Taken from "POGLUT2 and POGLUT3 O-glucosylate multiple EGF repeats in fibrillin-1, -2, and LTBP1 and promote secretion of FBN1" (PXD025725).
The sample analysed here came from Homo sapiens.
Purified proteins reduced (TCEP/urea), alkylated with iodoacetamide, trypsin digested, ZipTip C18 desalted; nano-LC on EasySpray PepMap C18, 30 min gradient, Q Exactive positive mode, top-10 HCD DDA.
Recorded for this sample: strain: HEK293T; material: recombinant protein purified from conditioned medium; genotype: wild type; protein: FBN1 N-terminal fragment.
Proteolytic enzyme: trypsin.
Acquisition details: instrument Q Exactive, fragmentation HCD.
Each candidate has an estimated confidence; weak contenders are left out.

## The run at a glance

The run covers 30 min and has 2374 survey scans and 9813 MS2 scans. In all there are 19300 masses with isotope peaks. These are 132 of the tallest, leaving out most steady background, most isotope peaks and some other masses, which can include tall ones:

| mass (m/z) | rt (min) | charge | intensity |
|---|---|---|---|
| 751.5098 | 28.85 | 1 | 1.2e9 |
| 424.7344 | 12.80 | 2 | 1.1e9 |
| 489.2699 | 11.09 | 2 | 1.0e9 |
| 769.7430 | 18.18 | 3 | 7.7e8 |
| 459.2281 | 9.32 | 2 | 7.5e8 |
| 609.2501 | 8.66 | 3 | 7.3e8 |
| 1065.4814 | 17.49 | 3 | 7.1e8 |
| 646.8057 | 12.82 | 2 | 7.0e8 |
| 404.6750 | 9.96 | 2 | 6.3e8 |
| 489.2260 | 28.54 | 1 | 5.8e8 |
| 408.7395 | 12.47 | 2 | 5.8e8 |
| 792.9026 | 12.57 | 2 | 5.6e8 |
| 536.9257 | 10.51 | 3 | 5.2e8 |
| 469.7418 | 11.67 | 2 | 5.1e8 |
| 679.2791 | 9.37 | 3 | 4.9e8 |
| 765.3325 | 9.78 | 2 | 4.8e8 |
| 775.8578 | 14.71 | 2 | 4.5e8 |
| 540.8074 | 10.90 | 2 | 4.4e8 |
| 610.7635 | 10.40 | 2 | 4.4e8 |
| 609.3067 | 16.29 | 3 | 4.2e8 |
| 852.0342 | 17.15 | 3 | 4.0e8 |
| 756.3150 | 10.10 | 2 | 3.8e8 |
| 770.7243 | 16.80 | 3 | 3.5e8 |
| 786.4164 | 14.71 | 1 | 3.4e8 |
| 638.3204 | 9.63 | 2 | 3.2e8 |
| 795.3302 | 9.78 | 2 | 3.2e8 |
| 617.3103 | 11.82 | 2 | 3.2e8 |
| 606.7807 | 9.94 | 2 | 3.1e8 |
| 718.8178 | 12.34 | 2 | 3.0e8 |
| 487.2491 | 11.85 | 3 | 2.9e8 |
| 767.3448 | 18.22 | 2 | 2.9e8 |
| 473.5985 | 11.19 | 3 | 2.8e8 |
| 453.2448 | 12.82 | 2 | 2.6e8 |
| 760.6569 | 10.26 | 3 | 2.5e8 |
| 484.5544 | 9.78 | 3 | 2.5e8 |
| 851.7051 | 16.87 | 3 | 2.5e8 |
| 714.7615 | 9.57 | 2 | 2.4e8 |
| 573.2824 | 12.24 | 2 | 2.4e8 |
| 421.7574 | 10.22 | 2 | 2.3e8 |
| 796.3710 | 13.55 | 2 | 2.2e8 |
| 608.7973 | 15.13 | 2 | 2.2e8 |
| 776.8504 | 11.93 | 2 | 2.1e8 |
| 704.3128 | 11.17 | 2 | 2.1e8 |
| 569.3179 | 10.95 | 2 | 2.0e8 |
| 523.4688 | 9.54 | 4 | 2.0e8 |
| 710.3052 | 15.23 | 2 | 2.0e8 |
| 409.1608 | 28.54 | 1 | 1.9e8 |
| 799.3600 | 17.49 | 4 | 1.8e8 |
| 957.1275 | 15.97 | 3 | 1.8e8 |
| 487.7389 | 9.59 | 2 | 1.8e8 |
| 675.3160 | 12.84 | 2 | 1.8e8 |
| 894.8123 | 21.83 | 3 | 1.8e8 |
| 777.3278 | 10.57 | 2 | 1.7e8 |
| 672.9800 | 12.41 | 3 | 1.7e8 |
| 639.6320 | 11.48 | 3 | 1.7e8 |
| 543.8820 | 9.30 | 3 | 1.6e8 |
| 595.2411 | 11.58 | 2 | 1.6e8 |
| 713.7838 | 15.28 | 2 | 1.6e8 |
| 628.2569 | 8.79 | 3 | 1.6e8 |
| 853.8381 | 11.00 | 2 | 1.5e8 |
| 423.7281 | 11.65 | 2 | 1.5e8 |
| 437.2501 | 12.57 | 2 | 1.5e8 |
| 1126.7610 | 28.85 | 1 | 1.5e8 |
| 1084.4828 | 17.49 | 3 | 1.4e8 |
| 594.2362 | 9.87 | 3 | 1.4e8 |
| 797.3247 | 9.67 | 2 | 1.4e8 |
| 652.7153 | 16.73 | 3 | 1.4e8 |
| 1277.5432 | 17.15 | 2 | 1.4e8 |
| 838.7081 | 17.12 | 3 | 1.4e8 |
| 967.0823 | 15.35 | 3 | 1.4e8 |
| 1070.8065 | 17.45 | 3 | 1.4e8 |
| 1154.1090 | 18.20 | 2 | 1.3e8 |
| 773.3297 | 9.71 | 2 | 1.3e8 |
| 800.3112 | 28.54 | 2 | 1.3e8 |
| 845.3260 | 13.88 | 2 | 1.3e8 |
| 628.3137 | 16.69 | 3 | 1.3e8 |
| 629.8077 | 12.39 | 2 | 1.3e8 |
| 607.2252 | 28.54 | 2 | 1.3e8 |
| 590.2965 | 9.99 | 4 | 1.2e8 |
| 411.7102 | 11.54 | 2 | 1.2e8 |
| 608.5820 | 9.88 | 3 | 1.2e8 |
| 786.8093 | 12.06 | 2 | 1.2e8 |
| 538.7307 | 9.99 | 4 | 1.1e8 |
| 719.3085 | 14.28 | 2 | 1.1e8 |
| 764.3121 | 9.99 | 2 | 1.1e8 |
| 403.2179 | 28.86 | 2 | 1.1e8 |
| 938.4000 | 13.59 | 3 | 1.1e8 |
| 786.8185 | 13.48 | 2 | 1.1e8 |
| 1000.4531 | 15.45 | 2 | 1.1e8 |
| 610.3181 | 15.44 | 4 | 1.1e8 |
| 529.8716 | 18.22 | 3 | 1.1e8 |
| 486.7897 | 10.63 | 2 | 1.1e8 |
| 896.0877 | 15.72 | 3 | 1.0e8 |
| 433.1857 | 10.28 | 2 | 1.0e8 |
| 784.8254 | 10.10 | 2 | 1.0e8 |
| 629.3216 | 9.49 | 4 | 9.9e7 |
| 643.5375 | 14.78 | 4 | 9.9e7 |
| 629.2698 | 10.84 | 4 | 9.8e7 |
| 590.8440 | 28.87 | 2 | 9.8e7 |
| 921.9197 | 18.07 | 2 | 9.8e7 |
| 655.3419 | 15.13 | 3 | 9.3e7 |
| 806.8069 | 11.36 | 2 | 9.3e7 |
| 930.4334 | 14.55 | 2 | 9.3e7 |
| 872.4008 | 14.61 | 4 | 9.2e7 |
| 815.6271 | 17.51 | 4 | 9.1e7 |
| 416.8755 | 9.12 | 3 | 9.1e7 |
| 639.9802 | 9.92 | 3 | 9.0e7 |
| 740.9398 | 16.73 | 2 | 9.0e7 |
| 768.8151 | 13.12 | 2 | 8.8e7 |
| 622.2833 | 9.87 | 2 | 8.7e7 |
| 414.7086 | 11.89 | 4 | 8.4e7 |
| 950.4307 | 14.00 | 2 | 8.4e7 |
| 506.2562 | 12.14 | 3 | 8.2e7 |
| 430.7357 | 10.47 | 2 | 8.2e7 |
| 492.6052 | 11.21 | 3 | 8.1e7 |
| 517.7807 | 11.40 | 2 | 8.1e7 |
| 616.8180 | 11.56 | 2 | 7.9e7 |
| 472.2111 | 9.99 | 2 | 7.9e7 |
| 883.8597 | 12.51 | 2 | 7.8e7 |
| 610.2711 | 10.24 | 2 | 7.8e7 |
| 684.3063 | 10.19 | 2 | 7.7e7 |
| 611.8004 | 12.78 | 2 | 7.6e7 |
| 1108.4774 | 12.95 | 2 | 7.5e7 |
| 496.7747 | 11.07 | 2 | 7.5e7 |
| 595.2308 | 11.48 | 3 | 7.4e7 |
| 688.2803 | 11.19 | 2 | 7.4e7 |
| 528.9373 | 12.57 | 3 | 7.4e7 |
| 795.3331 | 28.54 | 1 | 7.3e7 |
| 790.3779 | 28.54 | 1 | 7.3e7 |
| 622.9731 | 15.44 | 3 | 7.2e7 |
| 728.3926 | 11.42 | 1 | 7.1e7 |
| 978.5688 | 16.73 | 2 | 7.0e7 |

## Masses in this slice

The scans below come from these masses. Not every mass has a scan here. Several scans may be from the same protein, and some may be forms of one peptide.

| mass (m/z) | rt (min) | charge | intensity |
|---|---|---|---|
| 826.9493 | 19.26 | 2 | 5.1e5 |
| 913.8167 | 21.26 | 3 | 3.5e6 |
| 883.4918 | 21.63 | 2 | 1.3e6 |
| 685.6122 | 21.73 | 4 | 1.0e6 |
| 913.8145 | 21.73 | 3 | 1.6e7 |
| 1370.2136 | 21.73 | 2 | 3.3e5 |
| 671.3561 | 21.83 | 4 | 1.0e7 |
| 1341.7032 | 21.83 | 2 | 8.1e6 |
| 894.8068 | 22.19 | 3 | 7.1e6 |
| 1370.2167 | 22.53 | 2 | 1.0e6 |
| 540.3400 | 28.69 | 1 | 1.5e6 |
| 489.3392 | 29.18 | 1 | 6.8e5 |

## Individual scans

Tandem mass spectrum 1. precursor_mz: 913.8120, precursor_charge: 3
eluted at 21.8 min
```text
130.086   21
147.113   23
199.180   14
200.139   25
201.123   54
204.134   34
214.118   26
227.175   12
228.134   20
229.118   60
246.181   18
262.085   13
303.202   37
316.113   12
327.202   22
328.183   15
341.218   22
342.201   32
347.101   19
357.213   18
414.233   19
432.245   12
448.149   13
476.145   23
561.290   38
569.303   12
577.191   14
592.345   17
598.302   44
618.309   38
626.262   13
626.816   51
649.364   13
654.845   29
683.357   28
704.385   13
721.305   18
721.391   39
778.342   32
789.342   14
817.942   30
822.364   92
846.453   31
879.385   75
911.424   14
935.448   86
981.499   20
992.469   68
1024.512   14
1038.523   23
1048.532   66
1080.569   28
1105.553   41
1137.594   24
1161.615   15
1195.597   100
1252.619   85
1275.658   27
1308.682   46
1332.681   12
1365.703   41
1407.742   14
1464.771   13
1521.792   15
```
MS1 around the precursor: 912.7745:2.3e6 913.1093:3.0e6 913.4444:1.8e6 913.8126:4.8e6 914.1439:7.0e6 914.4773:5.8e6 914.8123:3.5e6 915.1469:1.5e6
Peptide call: no confident match

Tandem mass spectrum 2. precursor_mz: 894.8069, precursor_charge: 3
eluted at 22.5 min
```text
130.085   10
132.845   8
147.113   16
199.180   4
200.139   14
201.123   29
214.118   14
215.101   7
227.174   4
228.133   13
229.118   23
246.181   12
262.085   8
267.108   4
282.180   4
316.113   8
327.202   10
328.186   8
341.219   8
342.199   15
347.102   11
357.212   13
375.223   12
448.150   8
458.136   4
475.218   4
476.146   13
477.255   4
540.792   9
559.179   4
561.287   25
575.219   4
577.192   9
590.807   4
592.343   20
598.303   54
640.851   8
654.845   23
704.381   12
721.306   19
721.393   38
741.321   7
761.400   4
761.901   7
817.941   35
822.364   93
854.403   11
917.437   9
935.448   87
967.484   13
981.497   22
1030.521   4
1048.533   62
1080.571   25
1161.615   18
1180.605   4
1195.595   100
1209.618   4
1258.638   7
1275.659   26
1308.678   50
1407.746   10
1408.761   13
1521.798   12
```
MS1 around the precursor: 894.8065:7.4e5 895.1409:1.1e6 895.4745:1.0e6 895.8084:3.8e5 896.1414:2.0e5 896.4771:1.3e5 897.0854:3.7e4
Peptide call: DLLLHEPYVDLVNLLLTC[Carbamidomethyl]GEEVK
Confidence: 99%
Protein: Stanniocalcin-2 (STC2, O76061)
Peak labels: 1195.595 (b10); 822.364 (y7); 935.448 (y8); 1048.533 (y9); 598.303 (b10²⁺); 1308.678 (b11); 721.393 (b6); 817.941 (b14²⁺); 201.123 (a2); 1275.659 (y11); 561.287 (y5); 1080.571 (b9); 229.118 (b2); 654.845 (b11²⁺); 981.497 (b8); 592.343 (b5); 1161.615 (y10); 147.113 (y1); 342.199 (b3); 214.118 (internal VN); 200.139 (internal NL-CO); 357.212 (y3-H2O); 1408.761 (b12+i); 228.133 (internal NL); 476.146 (internal C[Carbamidomethyl]GEE); 246.181 (y2); 1521.798 (b13); 704.381 (b12²⁺); 375.223 (y3); 347.102 (internal C[Carbamidomethyl]GE); 327.202 (internal LVN); 1407.746 (b12); 130.085 (y1-NH3); 540.792 (b9²⁺); 917.437 (y8-H2O); 341.219 (internal NLL); 262.085 (internal TC[Carbamidomethyl]); 328.186 (internal VDL); 316.113 (internal GEE); 448.150 (internal TC[Carbamidomethyl]GE); 1258.638 (y11-NH3); 215.101 (internal VD); 199.180 (internal LL-CO); 475.218 (internal PYVD); 227.174 (internal LL); 1030.521 (y9-H2O); 267.108 (internal HE); 761.400 (b13²⁺)

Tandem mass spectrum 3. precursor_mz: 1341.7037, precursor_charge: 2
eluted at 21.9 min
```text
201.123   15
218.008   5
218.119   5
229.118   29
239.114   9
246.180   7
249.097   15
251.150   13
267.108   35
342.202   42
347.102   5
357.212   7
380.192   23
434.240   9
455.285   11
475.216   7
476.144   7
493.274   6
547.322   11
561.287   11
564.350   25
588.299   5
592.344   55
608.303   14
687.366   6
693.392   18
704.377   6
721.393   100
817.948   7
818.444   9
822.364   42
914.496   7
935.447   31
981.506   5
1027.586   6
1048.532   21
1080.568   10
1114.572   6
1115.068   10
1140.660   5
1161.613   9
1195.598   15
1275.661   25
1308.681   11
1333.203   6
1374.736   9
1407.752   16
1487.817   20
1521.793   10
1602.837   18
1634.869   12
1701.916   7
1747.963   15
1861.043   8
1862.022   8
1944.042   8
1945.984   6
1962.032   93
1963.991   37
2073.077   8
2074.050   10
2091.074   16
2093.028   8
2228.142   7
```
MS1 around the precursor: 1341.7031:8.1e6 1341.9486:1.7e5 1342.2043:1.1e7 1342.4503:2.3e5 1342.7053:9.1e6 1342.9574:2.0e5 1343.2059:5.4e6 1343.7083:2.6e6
The same neutral mass as scan 2, in a different charge state. Shared peaks include scan 2's b14²⁺, y2, y5, y7, y8, y9, y10 and y11.
Peptide call: DLLLHEPYVDLVNLLLTC[Carbamidomethyl]GEEVK
Confidence: 99%
Protein: Stanniocalcin-2 (STC2, O76061)
Peak labels: 721.393 (b6); 1962.032 (y17); 592.344 (b5); 822.364 (y7); 342.202 (b3); 267.108 (internal HE); 935.447 (y8); 229.118 (b2); 564.350 (a5); 1275.661 (y11); 380.192 (internal LHE); 1048.532 (y9); 1487.817 (y13); 693.392 (a6); 1602.837 (y14); 1407.752 (b12); 2091.074 (y18); 201.123 (a2); 249.097 (internal HE-H2O); 1195.598 (b10); 1747.963 (b15); 251.150 (internal LH); 1634.869 (b14); 455.285 (b4); 561.287 (y5); 1308.681 (b11); 2074.050 (y18-NH3); 1080.568 (b9); 1115.068 (y19²⁺+i); 1521.793 (b13); 239.114 (internal HE-CO); 1374.736 (y12); 818.444 (b7); 1161.613 (y10); 1944.042 (y17-H2O); 1861.043 (b16); 2073.077 (y18-H2O); 246.180 (y2); 1701.916 (y15); 2228.142 (y19); 475.216 (internal PYVD); 357.212 (y3-H2O); 476.144 (internal C[Carbamidomethyl]GEE); 817.948 (b14²⁺); 704.377 (b12²⁺); 1114.572 (y19²⁺); 1333.203 (prec-NH3²⁺); 687.366 (internal PYVDLV); 493.274 (internal LLHE); 588.299 (internal PYVDL); 347.102 (internal C[Carbamidomethyl]GE); 981.506 (b8)

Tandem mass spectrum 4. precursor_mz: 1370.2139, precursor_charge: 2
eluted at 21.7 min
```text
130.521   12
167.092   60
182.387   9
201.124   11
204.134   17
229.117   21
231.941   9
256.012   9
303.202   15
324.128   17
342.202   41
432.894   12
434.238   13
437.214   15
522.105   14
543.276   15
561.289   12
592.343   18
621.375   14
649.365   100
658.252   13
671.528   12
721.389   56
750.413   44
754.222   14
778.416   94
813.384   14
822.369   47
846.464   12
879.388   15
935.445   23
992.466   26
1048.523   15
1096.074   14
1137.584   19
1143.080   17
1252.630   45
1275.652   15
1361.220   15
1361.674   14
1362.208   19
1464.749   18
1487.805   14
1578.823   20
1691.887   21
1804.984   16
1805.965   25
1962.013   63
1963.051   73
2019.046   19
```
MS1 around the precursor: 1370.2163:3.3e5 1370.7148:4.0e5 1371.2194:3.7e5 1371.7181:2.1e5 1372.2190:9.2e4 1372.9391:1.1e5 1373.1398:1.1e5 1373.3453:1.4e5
Relative to scan 2, this peptide measures about 57.01 Da heavier. Recurring here: that scan's b2, b3, y5, y7, y8, y9 and y11. Moved by the same mass: scan 2's b5 to 649.365, b6 to 778.416, b9 to 1137.584, b10 to 1252.630, b12 to 1464.749.
Peptide call: DLLLH[Carbamidomethyl]EPYVDLVNLLLTC[Carbamidomethyl]GEEVK
Confidence: 70%
Protein: Stanniocalcin-2 (STC2, O76061), if the peptide is right
Peak labels: 649.365 (b5); 778.416 (b6); 1962.013 (y17); 822.369 (y7); 1252.630 (b10); 750.413 (a6); 342.202 (b3); 935.445 (y8); 1691.887 (b14); 229.117 (b2); 1578.823 (b13); 1137.584 (b9); 1464.749 (b12); 1143.080 (y19²⁺); 324.128 (internal H[Carbamidomethyl]E); 1804.984 (b15); 1275.652 (y11); 437.214 (internal LH[Carbamidomethyl]E); 1361.220 (prec-H2O²⁺); 543.276 (y5-H2O); 1048.523 (y9); 1487.805 (y13); 561.289 (y5); 846.464 (b14²⁺); 201.124 (a2)

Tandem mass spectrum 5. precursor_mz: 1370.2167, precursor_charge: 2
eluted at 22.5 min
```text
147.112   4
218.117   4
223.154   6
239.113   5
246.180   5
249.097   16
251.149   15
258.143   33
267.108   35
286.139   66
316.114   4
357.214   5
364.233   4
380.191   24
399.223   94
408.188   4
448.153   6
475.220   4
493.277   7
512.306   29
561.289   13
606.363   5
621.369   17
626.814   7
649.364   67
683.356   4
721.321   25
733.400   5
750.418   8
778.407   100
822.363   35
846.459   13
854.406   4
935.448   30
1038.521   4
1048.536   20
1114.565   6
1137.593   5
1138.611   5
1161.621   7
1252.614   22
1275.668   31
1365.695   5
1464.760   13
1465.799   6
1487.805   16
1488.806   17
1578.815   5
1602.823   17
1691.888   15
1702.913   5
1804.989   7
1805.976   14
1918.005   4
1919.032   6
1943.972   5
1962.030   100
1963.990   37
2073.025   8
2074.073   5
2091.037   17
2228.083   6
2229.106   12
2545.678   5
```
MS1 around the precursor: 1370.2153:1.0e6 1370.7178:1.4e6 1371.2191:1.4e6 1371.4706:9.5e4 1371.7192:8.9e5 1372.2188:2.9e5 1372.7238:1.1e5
Compared with scan 2, the neutral mass is about 57.02 Da heavier. Shared peaks include scan 2's y1, y2, y5, y7, y8, y9, y10 and y11. Moved by the same mass: scan 2's b2 to 286.139, b3 to 399.223, b5 to 649.364, b6 to 778.407, b8 to 1038.521.
Peptide call: [Carbamidomethyl]-DLLLHEPYVDLVNLLLTC[Carbamidomethyl]GEEVK
Confidence: 60%
Lower-ranked matches: D[Carbamidomethyl]LLLHEPYVDLVNLLLTC[Carbamidomethyl]GEEVK (10%)
Protein: Stanniocalcin-2 (STC2, O76061), if the peptide is right
Peak labels for the first candidate: 1962.030 (y17); 778.407 (b6); 399.223 (b3); 649.364 (b5); 286.139 (b2); 822.363 (y7); 267.108 (internal HE); 258.143 (a2); 1275.668 (y11); 935.448 (y8); 512.306 (b4); 721.321 (y6); 380.191 (internal LHE); 1252.614 (b10); 1048.536 (y9); 1602.823 (y14); 1488.806 (y13+i); 2091.037 (y18); 621.369 (a5); 1487.805 (y13); 249.097 (internal HE-H2O); 251.149 (internal LH); 1691.888 (b14); 1464.760 (b12); 561.289 (y5); 846.459 (b14²⁺); 2073.025 (y18-H2O); 1161.621 (y10); 493.277 (internal LLHE); 1804.989 (b15); 2228.083 (y19); 1114.565 (y19²⁺); 223.154 (internal LH-CO); 239.113 (internal HE-CO); 357.214 (y3-H2O); 1137.593 (b9); 1365.695 (b11); 1578.815 (b13); 246.180 (y2); 1038.521 (b8); 683.356 (b11²⁺); 147.112 (y1); 364.233 (internal LLH); 316.114 (internal GEE); 475.220 (internal PYVD)

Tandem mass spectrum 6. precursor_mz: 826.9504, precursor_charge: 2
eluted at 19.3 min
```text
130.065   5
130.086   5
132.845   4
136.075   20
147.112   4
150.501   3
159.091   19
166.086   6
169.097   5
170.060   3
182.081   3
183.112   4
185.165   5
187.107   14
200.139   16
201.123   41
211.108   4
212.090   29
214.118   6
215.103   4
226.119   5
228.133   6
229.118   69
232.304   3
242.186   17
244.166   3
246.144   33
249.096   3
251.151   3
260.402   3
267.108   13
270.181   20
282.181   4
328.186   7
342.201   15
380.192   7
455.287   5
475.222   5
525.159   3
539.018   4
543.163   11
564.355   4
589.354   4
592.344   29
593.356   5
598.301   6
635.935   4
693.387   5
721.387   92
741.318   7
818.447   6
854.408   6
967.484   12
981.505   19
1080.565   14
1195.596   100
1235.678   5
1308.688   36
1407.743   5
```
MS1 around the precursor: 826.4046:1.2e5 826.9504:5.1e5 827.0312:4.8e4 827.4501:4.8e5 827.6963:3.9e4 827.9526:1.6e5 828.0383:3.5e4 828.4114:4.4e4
Compared with scan 3, this peptide measures about 1029.51 Da lighter. Shared peaks include that scan's b5, b6, b7, b8, b9, b10, b11 and b12.
Peptide call: DLLLHEPYVDLVNL
Confidence: 99%
Protein: Stanniocalcin-2 (STC2, O76061)
Peak labels: 1195.596 (b10); 721.387 (b6); 229.118 (b2); 201.123 (a2); 1308.688 (b11); 246.144 (y2); 592.344 (b5); 136.075 (imm Y); 981.505 (b8); 342.201 (b3); 1080.565 (b9); 187.107 (internal VD-CO); 267.108 (internal HE); 380.192 (internal LHE); 328.186 (y3-NH3); 818.447 (b7); 598.301 (b10²⁺); 228.133 (y2-H2O); 214.118 (internal VN); 693.387 (a6); 1407.743 (b12); 455.287 (b4); 215.103 (internal VD); 211.108 (b2-H2O); 251.151 (internal LH); 249.096 (internal HE-H2O)

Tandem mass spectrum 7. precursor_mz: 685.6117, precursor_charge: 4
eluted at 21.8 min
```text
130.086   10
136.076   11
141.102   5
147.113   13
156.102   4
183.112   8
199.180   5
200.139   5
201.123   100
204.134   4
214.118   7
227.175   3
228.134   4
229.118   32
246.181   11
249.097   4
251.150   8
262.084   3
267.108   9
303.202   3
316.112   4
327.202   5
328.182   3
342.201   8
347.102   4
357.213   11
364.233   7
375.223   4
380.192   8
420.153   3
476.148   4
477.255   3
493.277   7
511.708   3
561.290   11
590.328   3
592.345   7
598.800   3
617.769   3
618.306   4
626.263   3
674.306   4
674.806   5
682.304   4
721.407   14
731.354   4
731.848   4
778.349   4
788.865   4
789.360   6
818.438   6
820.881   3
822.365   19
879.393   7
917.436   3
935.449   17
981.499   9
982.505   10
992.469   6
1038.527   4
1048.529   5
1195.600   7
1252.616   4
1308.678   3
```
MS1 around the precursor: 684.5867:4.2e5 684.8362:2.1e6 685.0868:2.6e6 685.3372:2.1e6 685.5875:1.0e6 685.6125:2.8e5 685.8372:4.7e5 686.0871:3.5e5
Peptide call: DLLLHEPYVD[Carbamidomethyl]LVNLLLTC[Carbamidomethyl]GEEVK
Confidence: 30%
Lower-ranked matches: DLLLHEPYVDLVNLLLTC[Carbamidomethyl]GE[Carbamidomethyl]EVK (5%); DLLLHE[Carbamidomethyl]PYVDLVNLLLTC[Carbamidomethyl]GEEVK (5%)
Protein: Stanniocalcin-2 (STC2, O76061), if the peptide is right
Peak labels for the first candidate: 201.123 (a2); 229.118 (b2); 822.365 (y7); 935.449 (y8); 147.113 (y1); 561.290 (y5); 136.076 (imm Y); 357.213 (y3-H2O); 246.181 (y2); 982.505 (b8+i); 130.086 (y1-NH3); 981.499 (b8); 267.108 (internal HE); 342.201 (b3); 380.192 (internal LHE); 251.150 (internal LH); 493.277 (internal LLHE); 364.233 (internal LLH); 592.345 (b5); 214.118 (internal VN); 818.438 (b7); 1048.529 (y9); 327.202 (internal LVN); 200.139 (internal NL-CO); 199.180 (internal LL-CO); 1252.616 (b10); 228.134 (internal NL); 347.102 (internal C[Carbamidomethyl]GE); 249.097 (internal HE-H2O); 316.112 (internal GEE); 375.223 (y3); 917.436 (y8-H2O); 227.175 (internal LL); 262.084 (internal TC[Carbamidomethyl])

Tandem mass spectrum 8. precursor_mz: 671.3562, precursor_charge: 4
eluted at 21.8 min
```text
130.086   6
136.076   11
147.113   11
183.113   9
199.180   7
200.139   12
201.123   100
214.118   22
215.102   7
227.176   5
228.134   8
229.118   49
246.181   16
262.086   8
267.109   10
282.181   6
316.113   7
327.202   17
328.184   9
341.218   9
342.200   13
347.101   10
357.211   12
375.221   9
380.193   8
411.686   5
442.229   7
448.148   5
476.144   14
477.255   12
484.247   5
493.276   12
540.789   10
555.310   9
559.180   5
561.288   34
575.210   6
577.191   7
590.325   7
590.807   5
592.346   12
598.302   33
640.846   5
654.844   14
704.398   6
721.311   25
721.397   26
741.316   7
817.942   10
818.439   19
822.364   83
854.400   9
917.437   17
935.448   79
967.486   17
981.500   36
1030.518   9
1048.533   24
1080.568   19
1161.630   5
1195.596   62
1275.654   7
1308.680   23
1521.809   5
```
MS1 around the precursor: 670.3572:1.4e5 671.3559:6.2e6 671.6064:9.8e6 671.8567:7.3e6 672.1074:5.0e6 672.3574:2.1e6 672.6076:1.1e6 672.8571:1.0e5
Same neutral mass as scan 3, at another charge and at about the same time. Shared peaks include scan 3's b11, b14²⁺, y2, y5, y7, y8, y9 and y11.
Peptide call: DLLLHEPYVDLVNLLLTC[Carbamidomethyl]GEEVK
Confidence: 99%
Protein: Stanniocalcin-2 (STC2, O76061)
Peak labels: 201.123 (a2); 822.364 (y7); 935.448 (y8); 1195.596 (b10); 229.118 (b2); 981.500 (b8); 561.288 (y5); 598.302 (b10²⁺); 721.311 (y6); 1048.533 (y9); 1308.680 (b11); 214.118 (internal VN); 818.439 (b7); 1080.568 (b9); 917.437 (y8-H2O); 327.202 (internal LVN); 246.181 (y2); 654.844 (b11²⁺); 476.144 (internal C[Carbamidomethyl]GEE); 342.200 (b3); 200.139 (internal NL-CO); 357.211 (y3-H2O); 592.346 (b5); 493.276 (internal LLHE); 147.113 (y1); 136.076 (imm Y); 817.942 (b14²⁺); 267.109 (internal HE); 540.789 (b9²⁺); 347.101 (internal C[Carbamidomethyl]GE); 328.184 (internal VDL); 1030.518 (y9-H2O); 341.218 (internal NLL); 375.221 (y3); 380.193 (internal LHE); 228.134 (internal NL); 262.086 (internal TC[Carbamidomethyl]); 1275.654 (y11); 215.102 (internal VD); 199.180 (internal LL-CO); 442.229 (internal DLVN); 316.113 (internal GEE); 130.086 (y1-NH3); 227.176 (internal LL); 411.686 (y7²⁺); 448.148 (internal TC[Carbamidomethyl]GE)

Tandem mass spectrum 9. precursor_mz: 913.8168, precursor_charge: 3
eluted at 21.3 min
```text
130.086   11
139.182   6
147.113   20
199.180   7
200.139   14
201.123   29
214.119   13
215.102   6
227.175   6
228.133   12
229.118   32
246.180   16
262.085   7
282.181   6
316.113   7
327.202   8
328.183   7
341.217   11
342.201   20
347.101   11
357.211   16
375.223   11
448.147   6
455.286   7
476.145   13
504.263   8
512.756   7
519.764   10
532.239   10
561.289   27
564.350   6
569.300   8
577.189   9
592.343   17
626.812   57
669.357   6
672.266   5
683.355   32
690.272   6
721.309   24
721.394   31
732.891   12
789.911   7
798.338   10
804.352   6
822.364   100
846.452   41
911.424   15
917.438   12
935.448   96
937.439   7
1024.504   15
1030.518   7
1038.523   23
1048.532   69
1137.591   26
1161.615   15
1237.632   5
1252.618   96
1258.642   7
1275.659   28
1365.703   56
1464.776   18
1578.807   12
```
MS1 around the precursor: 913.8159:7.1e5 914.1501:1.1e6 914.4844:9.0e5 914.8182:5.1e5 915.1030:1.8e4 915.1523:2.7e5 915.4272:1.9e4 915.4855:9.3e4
Peptide call: DLLLHE[Carbamidomethyl]PYVDLVNLLLTC[Carbamidomethyl]GEEVK
Confidence: 25%
Protein: Stanniocalcin-2 (STC2, O76061), if the peptide is right
Peak labels: 822.364 (y7); 935.448 (y8); 1252.618 (b10); 1048.532 (y9); 626.812 (b10²⁺); 1365.703 (b11); 846.452 (b14²⁺); 683.355 (b11²⁺); 229.118 (b2); 201.123 (a2); 1275.659 (y11); 561.289 (y5); 1137.591 (b9); 1038.523 (b8); 342.201 (b3); 147.113 (y1); 1464.776 (b12); 592.343 (b5); 357.211 (y3-H2O); 246.180 (y2); 1161.615 (y10); 200.139 (internal NL-CO); 214.119 (internal VN); 476.145 (internal C[Carbamidomethyl]GEE); 732.891 (b12²⁺); 228.133 (internal NL); 1578.807 (b13); 917.438 (y8-H2O); 375.223 (y3); 347.101 (internal C[Carbamidomethyl]GE); 341.217 (internal NLL); 130.086 (y1-NH3); 519.764 (b8²⁺); 327.202 (internal LVN); 504.263 (y4); 569.300 (b9²⁺); 789.911 (b13²⁺); 1258.642 (y11-NH3); 262.085 (internal TC[Carbamidomethyl]); 316.113 (internal GEE); 1030.518 (y9-H2O); 328.183 (internal VDL); 199.180 (internal LL-CO); 455.286 (b4); 215.102 (internal VD); 448.147 (internal TC[Carbamidomethyl]GE); 804.352 (y7-H2O); 564.350 (a5); 227.175 (internal LL)

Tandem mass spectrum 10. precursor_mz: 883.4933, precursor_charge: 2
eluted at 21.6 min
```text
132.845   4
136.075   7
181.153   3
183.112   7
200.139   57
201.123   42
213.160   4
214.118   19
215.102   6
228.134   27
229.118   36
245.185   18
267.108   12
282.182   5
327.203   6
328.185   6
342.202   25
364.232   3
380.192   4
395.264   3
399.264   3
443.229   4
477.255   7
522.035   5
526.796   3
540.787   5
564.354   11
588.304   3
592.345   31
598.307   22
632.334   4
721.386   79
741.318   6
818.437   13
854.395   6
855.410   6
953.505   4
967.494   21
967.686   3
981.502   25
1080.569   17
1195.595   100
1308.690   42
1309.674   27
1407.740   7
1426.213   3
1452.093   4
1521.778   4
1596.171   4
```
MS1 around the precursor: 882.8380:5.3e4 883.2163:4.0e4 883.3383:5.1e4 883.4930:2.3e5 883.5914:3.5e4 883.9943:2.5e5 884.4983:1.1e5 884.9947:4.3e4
Relative to scan 6, the neutral mass is about 113.09 Da heavier. Shared peaks include that scan's b6, b7, b8, b9, b10, b10²⁺, b11 and b12.
Peptide call: DLLLHEPYVDLVNLL
Confidence: 99%
Protein: Stanniocalcin-2 (STC2, O76061)
Peak labels: 1195.595 (b10); 721.386 (b6); 200.139 (internal NL-CO); 201.123 (a2); 1308.690 (b11); 229.118 (b2); 592.345 (b5); 228.134 (internal NL); 981.502 (b8); 342.202 (b3); 598.307 (b10²⁺); 214.118 (internal VN); 245.185 (y2); 1080.569 (b9); 818.437 (b7); 267.108 (internal HE); 1407.740 (b12); 136.075 (imm Y); 328.185 (internal VDL); 327.203 (internal LVN); 215.102 (internal VD); 540.787 (b9²⁺); 1521.778 (b13); 953.505 (a8); 380.192 (internal LHE); 213.160 (internal LV); 588.304 (internal PYVDL); 364.232 (internal LLH)

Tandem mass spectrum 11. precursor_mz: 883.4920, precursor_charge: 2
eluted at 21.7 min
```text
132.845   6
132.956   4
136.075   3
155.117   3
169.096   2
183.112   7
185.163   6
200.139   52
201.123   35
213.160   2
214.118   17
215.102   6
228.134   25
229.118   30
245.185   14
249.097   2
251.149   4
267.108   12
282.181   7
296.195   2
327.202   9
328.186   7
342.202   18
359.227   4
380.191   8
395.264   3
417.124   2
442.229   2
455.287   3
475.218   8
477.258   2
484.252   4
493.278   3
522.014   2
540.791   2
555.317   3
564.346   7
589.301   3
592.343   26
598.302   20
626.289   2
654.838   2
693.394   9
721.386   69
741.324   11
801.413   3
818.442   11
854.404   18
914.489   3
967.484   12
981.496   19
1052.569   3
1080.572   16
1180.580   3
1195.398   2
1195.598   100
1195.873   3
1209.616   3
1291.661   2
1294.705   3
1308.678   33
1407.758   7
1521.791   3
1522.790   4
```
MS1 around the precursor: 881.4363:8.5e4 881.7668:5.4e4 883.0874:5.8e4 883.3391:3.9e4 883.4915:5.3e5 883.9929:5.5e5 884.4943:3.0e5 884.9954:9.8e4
The same precursor as scan 10 and at about the same time. Recurring here: scan 10's b9, b9²⁺, b10, b10²⁺, b11, b12, b13 and y2.
Peptide call: DLLLHEPYVDLVNLL
Confidence: 99%
Protein: Stanniocalcin-2 (STC2, O76061)
Peak labels: 1195.598 (b10); 721.386 (b6); 200.139 (internal NL-CO); 201.123 (a2); 1308.678 (b11); 229.118 (b2); 592.343 (b5); 228.134 (internal NL); 598.302 (b10²⁺); 981.496 (b8); 342.202 (b3); 214.118 (internal VN); 1080.572 (b9); 245.185 (y2); 267.108 (internal HE); 818.442 (b7); 327.202 (internal LVN); 693.394 (a6); 475.218 (internal PYVD); 380.191 (internal LHE); 328.186 (internal VDL); 1407.758 (b12); 564.346 (a5); 215.102 (internal VD); 185.163 (internal LV-CO); 251.149 (internal LH); 359.227 (y3); 1522.790 (b13+i); 1052.569 (a9); 136.075 (imm Y); 455.287 (b4); 1521.791 (b13); 589.301 (b10-H2O²⁺); 493.278 (internal LLHE); 213.160 (internal LV); 442.229 (internal DLVN); 540.791 (b9²⁺); 654.838 (b11²⁺); 249.097 (internal HE-H2O)

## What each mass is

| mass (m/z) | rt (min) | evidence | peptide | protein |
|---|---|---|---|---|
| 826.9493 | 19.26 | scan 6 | DLLLHEPYVDLVNL | STC2 |
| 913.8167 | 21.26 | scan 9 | DLLLHE[Carbamidomethyl]PYVDLVNLLLTC[Carbamidomethyl]GEEVK (only a guess) | STC2, if the peptide is right |
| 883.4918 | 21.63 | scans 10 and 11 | DLLLHEPYVDLVNLL | STC2 |
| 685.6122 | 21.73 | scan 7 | DLLLHEPYVD[Carbamidomethyl]LVNLLLTC[Carbamidomethyl]GEEVK (only a guess) | STC2, if the peptide is right |
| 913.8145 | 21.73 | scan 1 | unlabelled | - |
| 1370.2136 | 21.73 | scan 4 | DLLLH[Carbamidomethyl]EPYVDLVNLLLTC[Carbamidomethyl]GEEVK (uncertain) | STC2, if the peptide is right |
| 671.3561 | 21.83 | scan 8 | DLLLHEPYVDLVNLLLTC[Carbamidomethyl]GEEVK | STC2 |
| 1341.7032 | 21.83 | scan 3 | DLLLHEPYVDLVNLLLTC[Carbamidomethyl]GEEVK | STC2 |
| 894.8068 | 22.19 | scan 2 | DLLLHEPYVDLVNLLLTC[Carbamidomethyl]GEEVK | STC2 |
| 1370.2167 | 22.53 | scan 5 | [Carbamidomethyl]-DLLLHEPYVDLVNLLLTC[Carbamidomethyl]GEEVK (uncertain) | STC2, if the peptide is right |
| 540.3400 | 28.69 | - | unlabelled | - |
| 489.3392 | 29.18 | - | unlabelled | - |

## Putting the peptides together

- Scans 2, 3, 6, 8, 10 and 11: 3 peptides of Stanniocalcin-2 (STC2, O76061). These scans cover residues 164-186 of its 302 residues. Scans 4, 5, 7 and 9 may belong here too.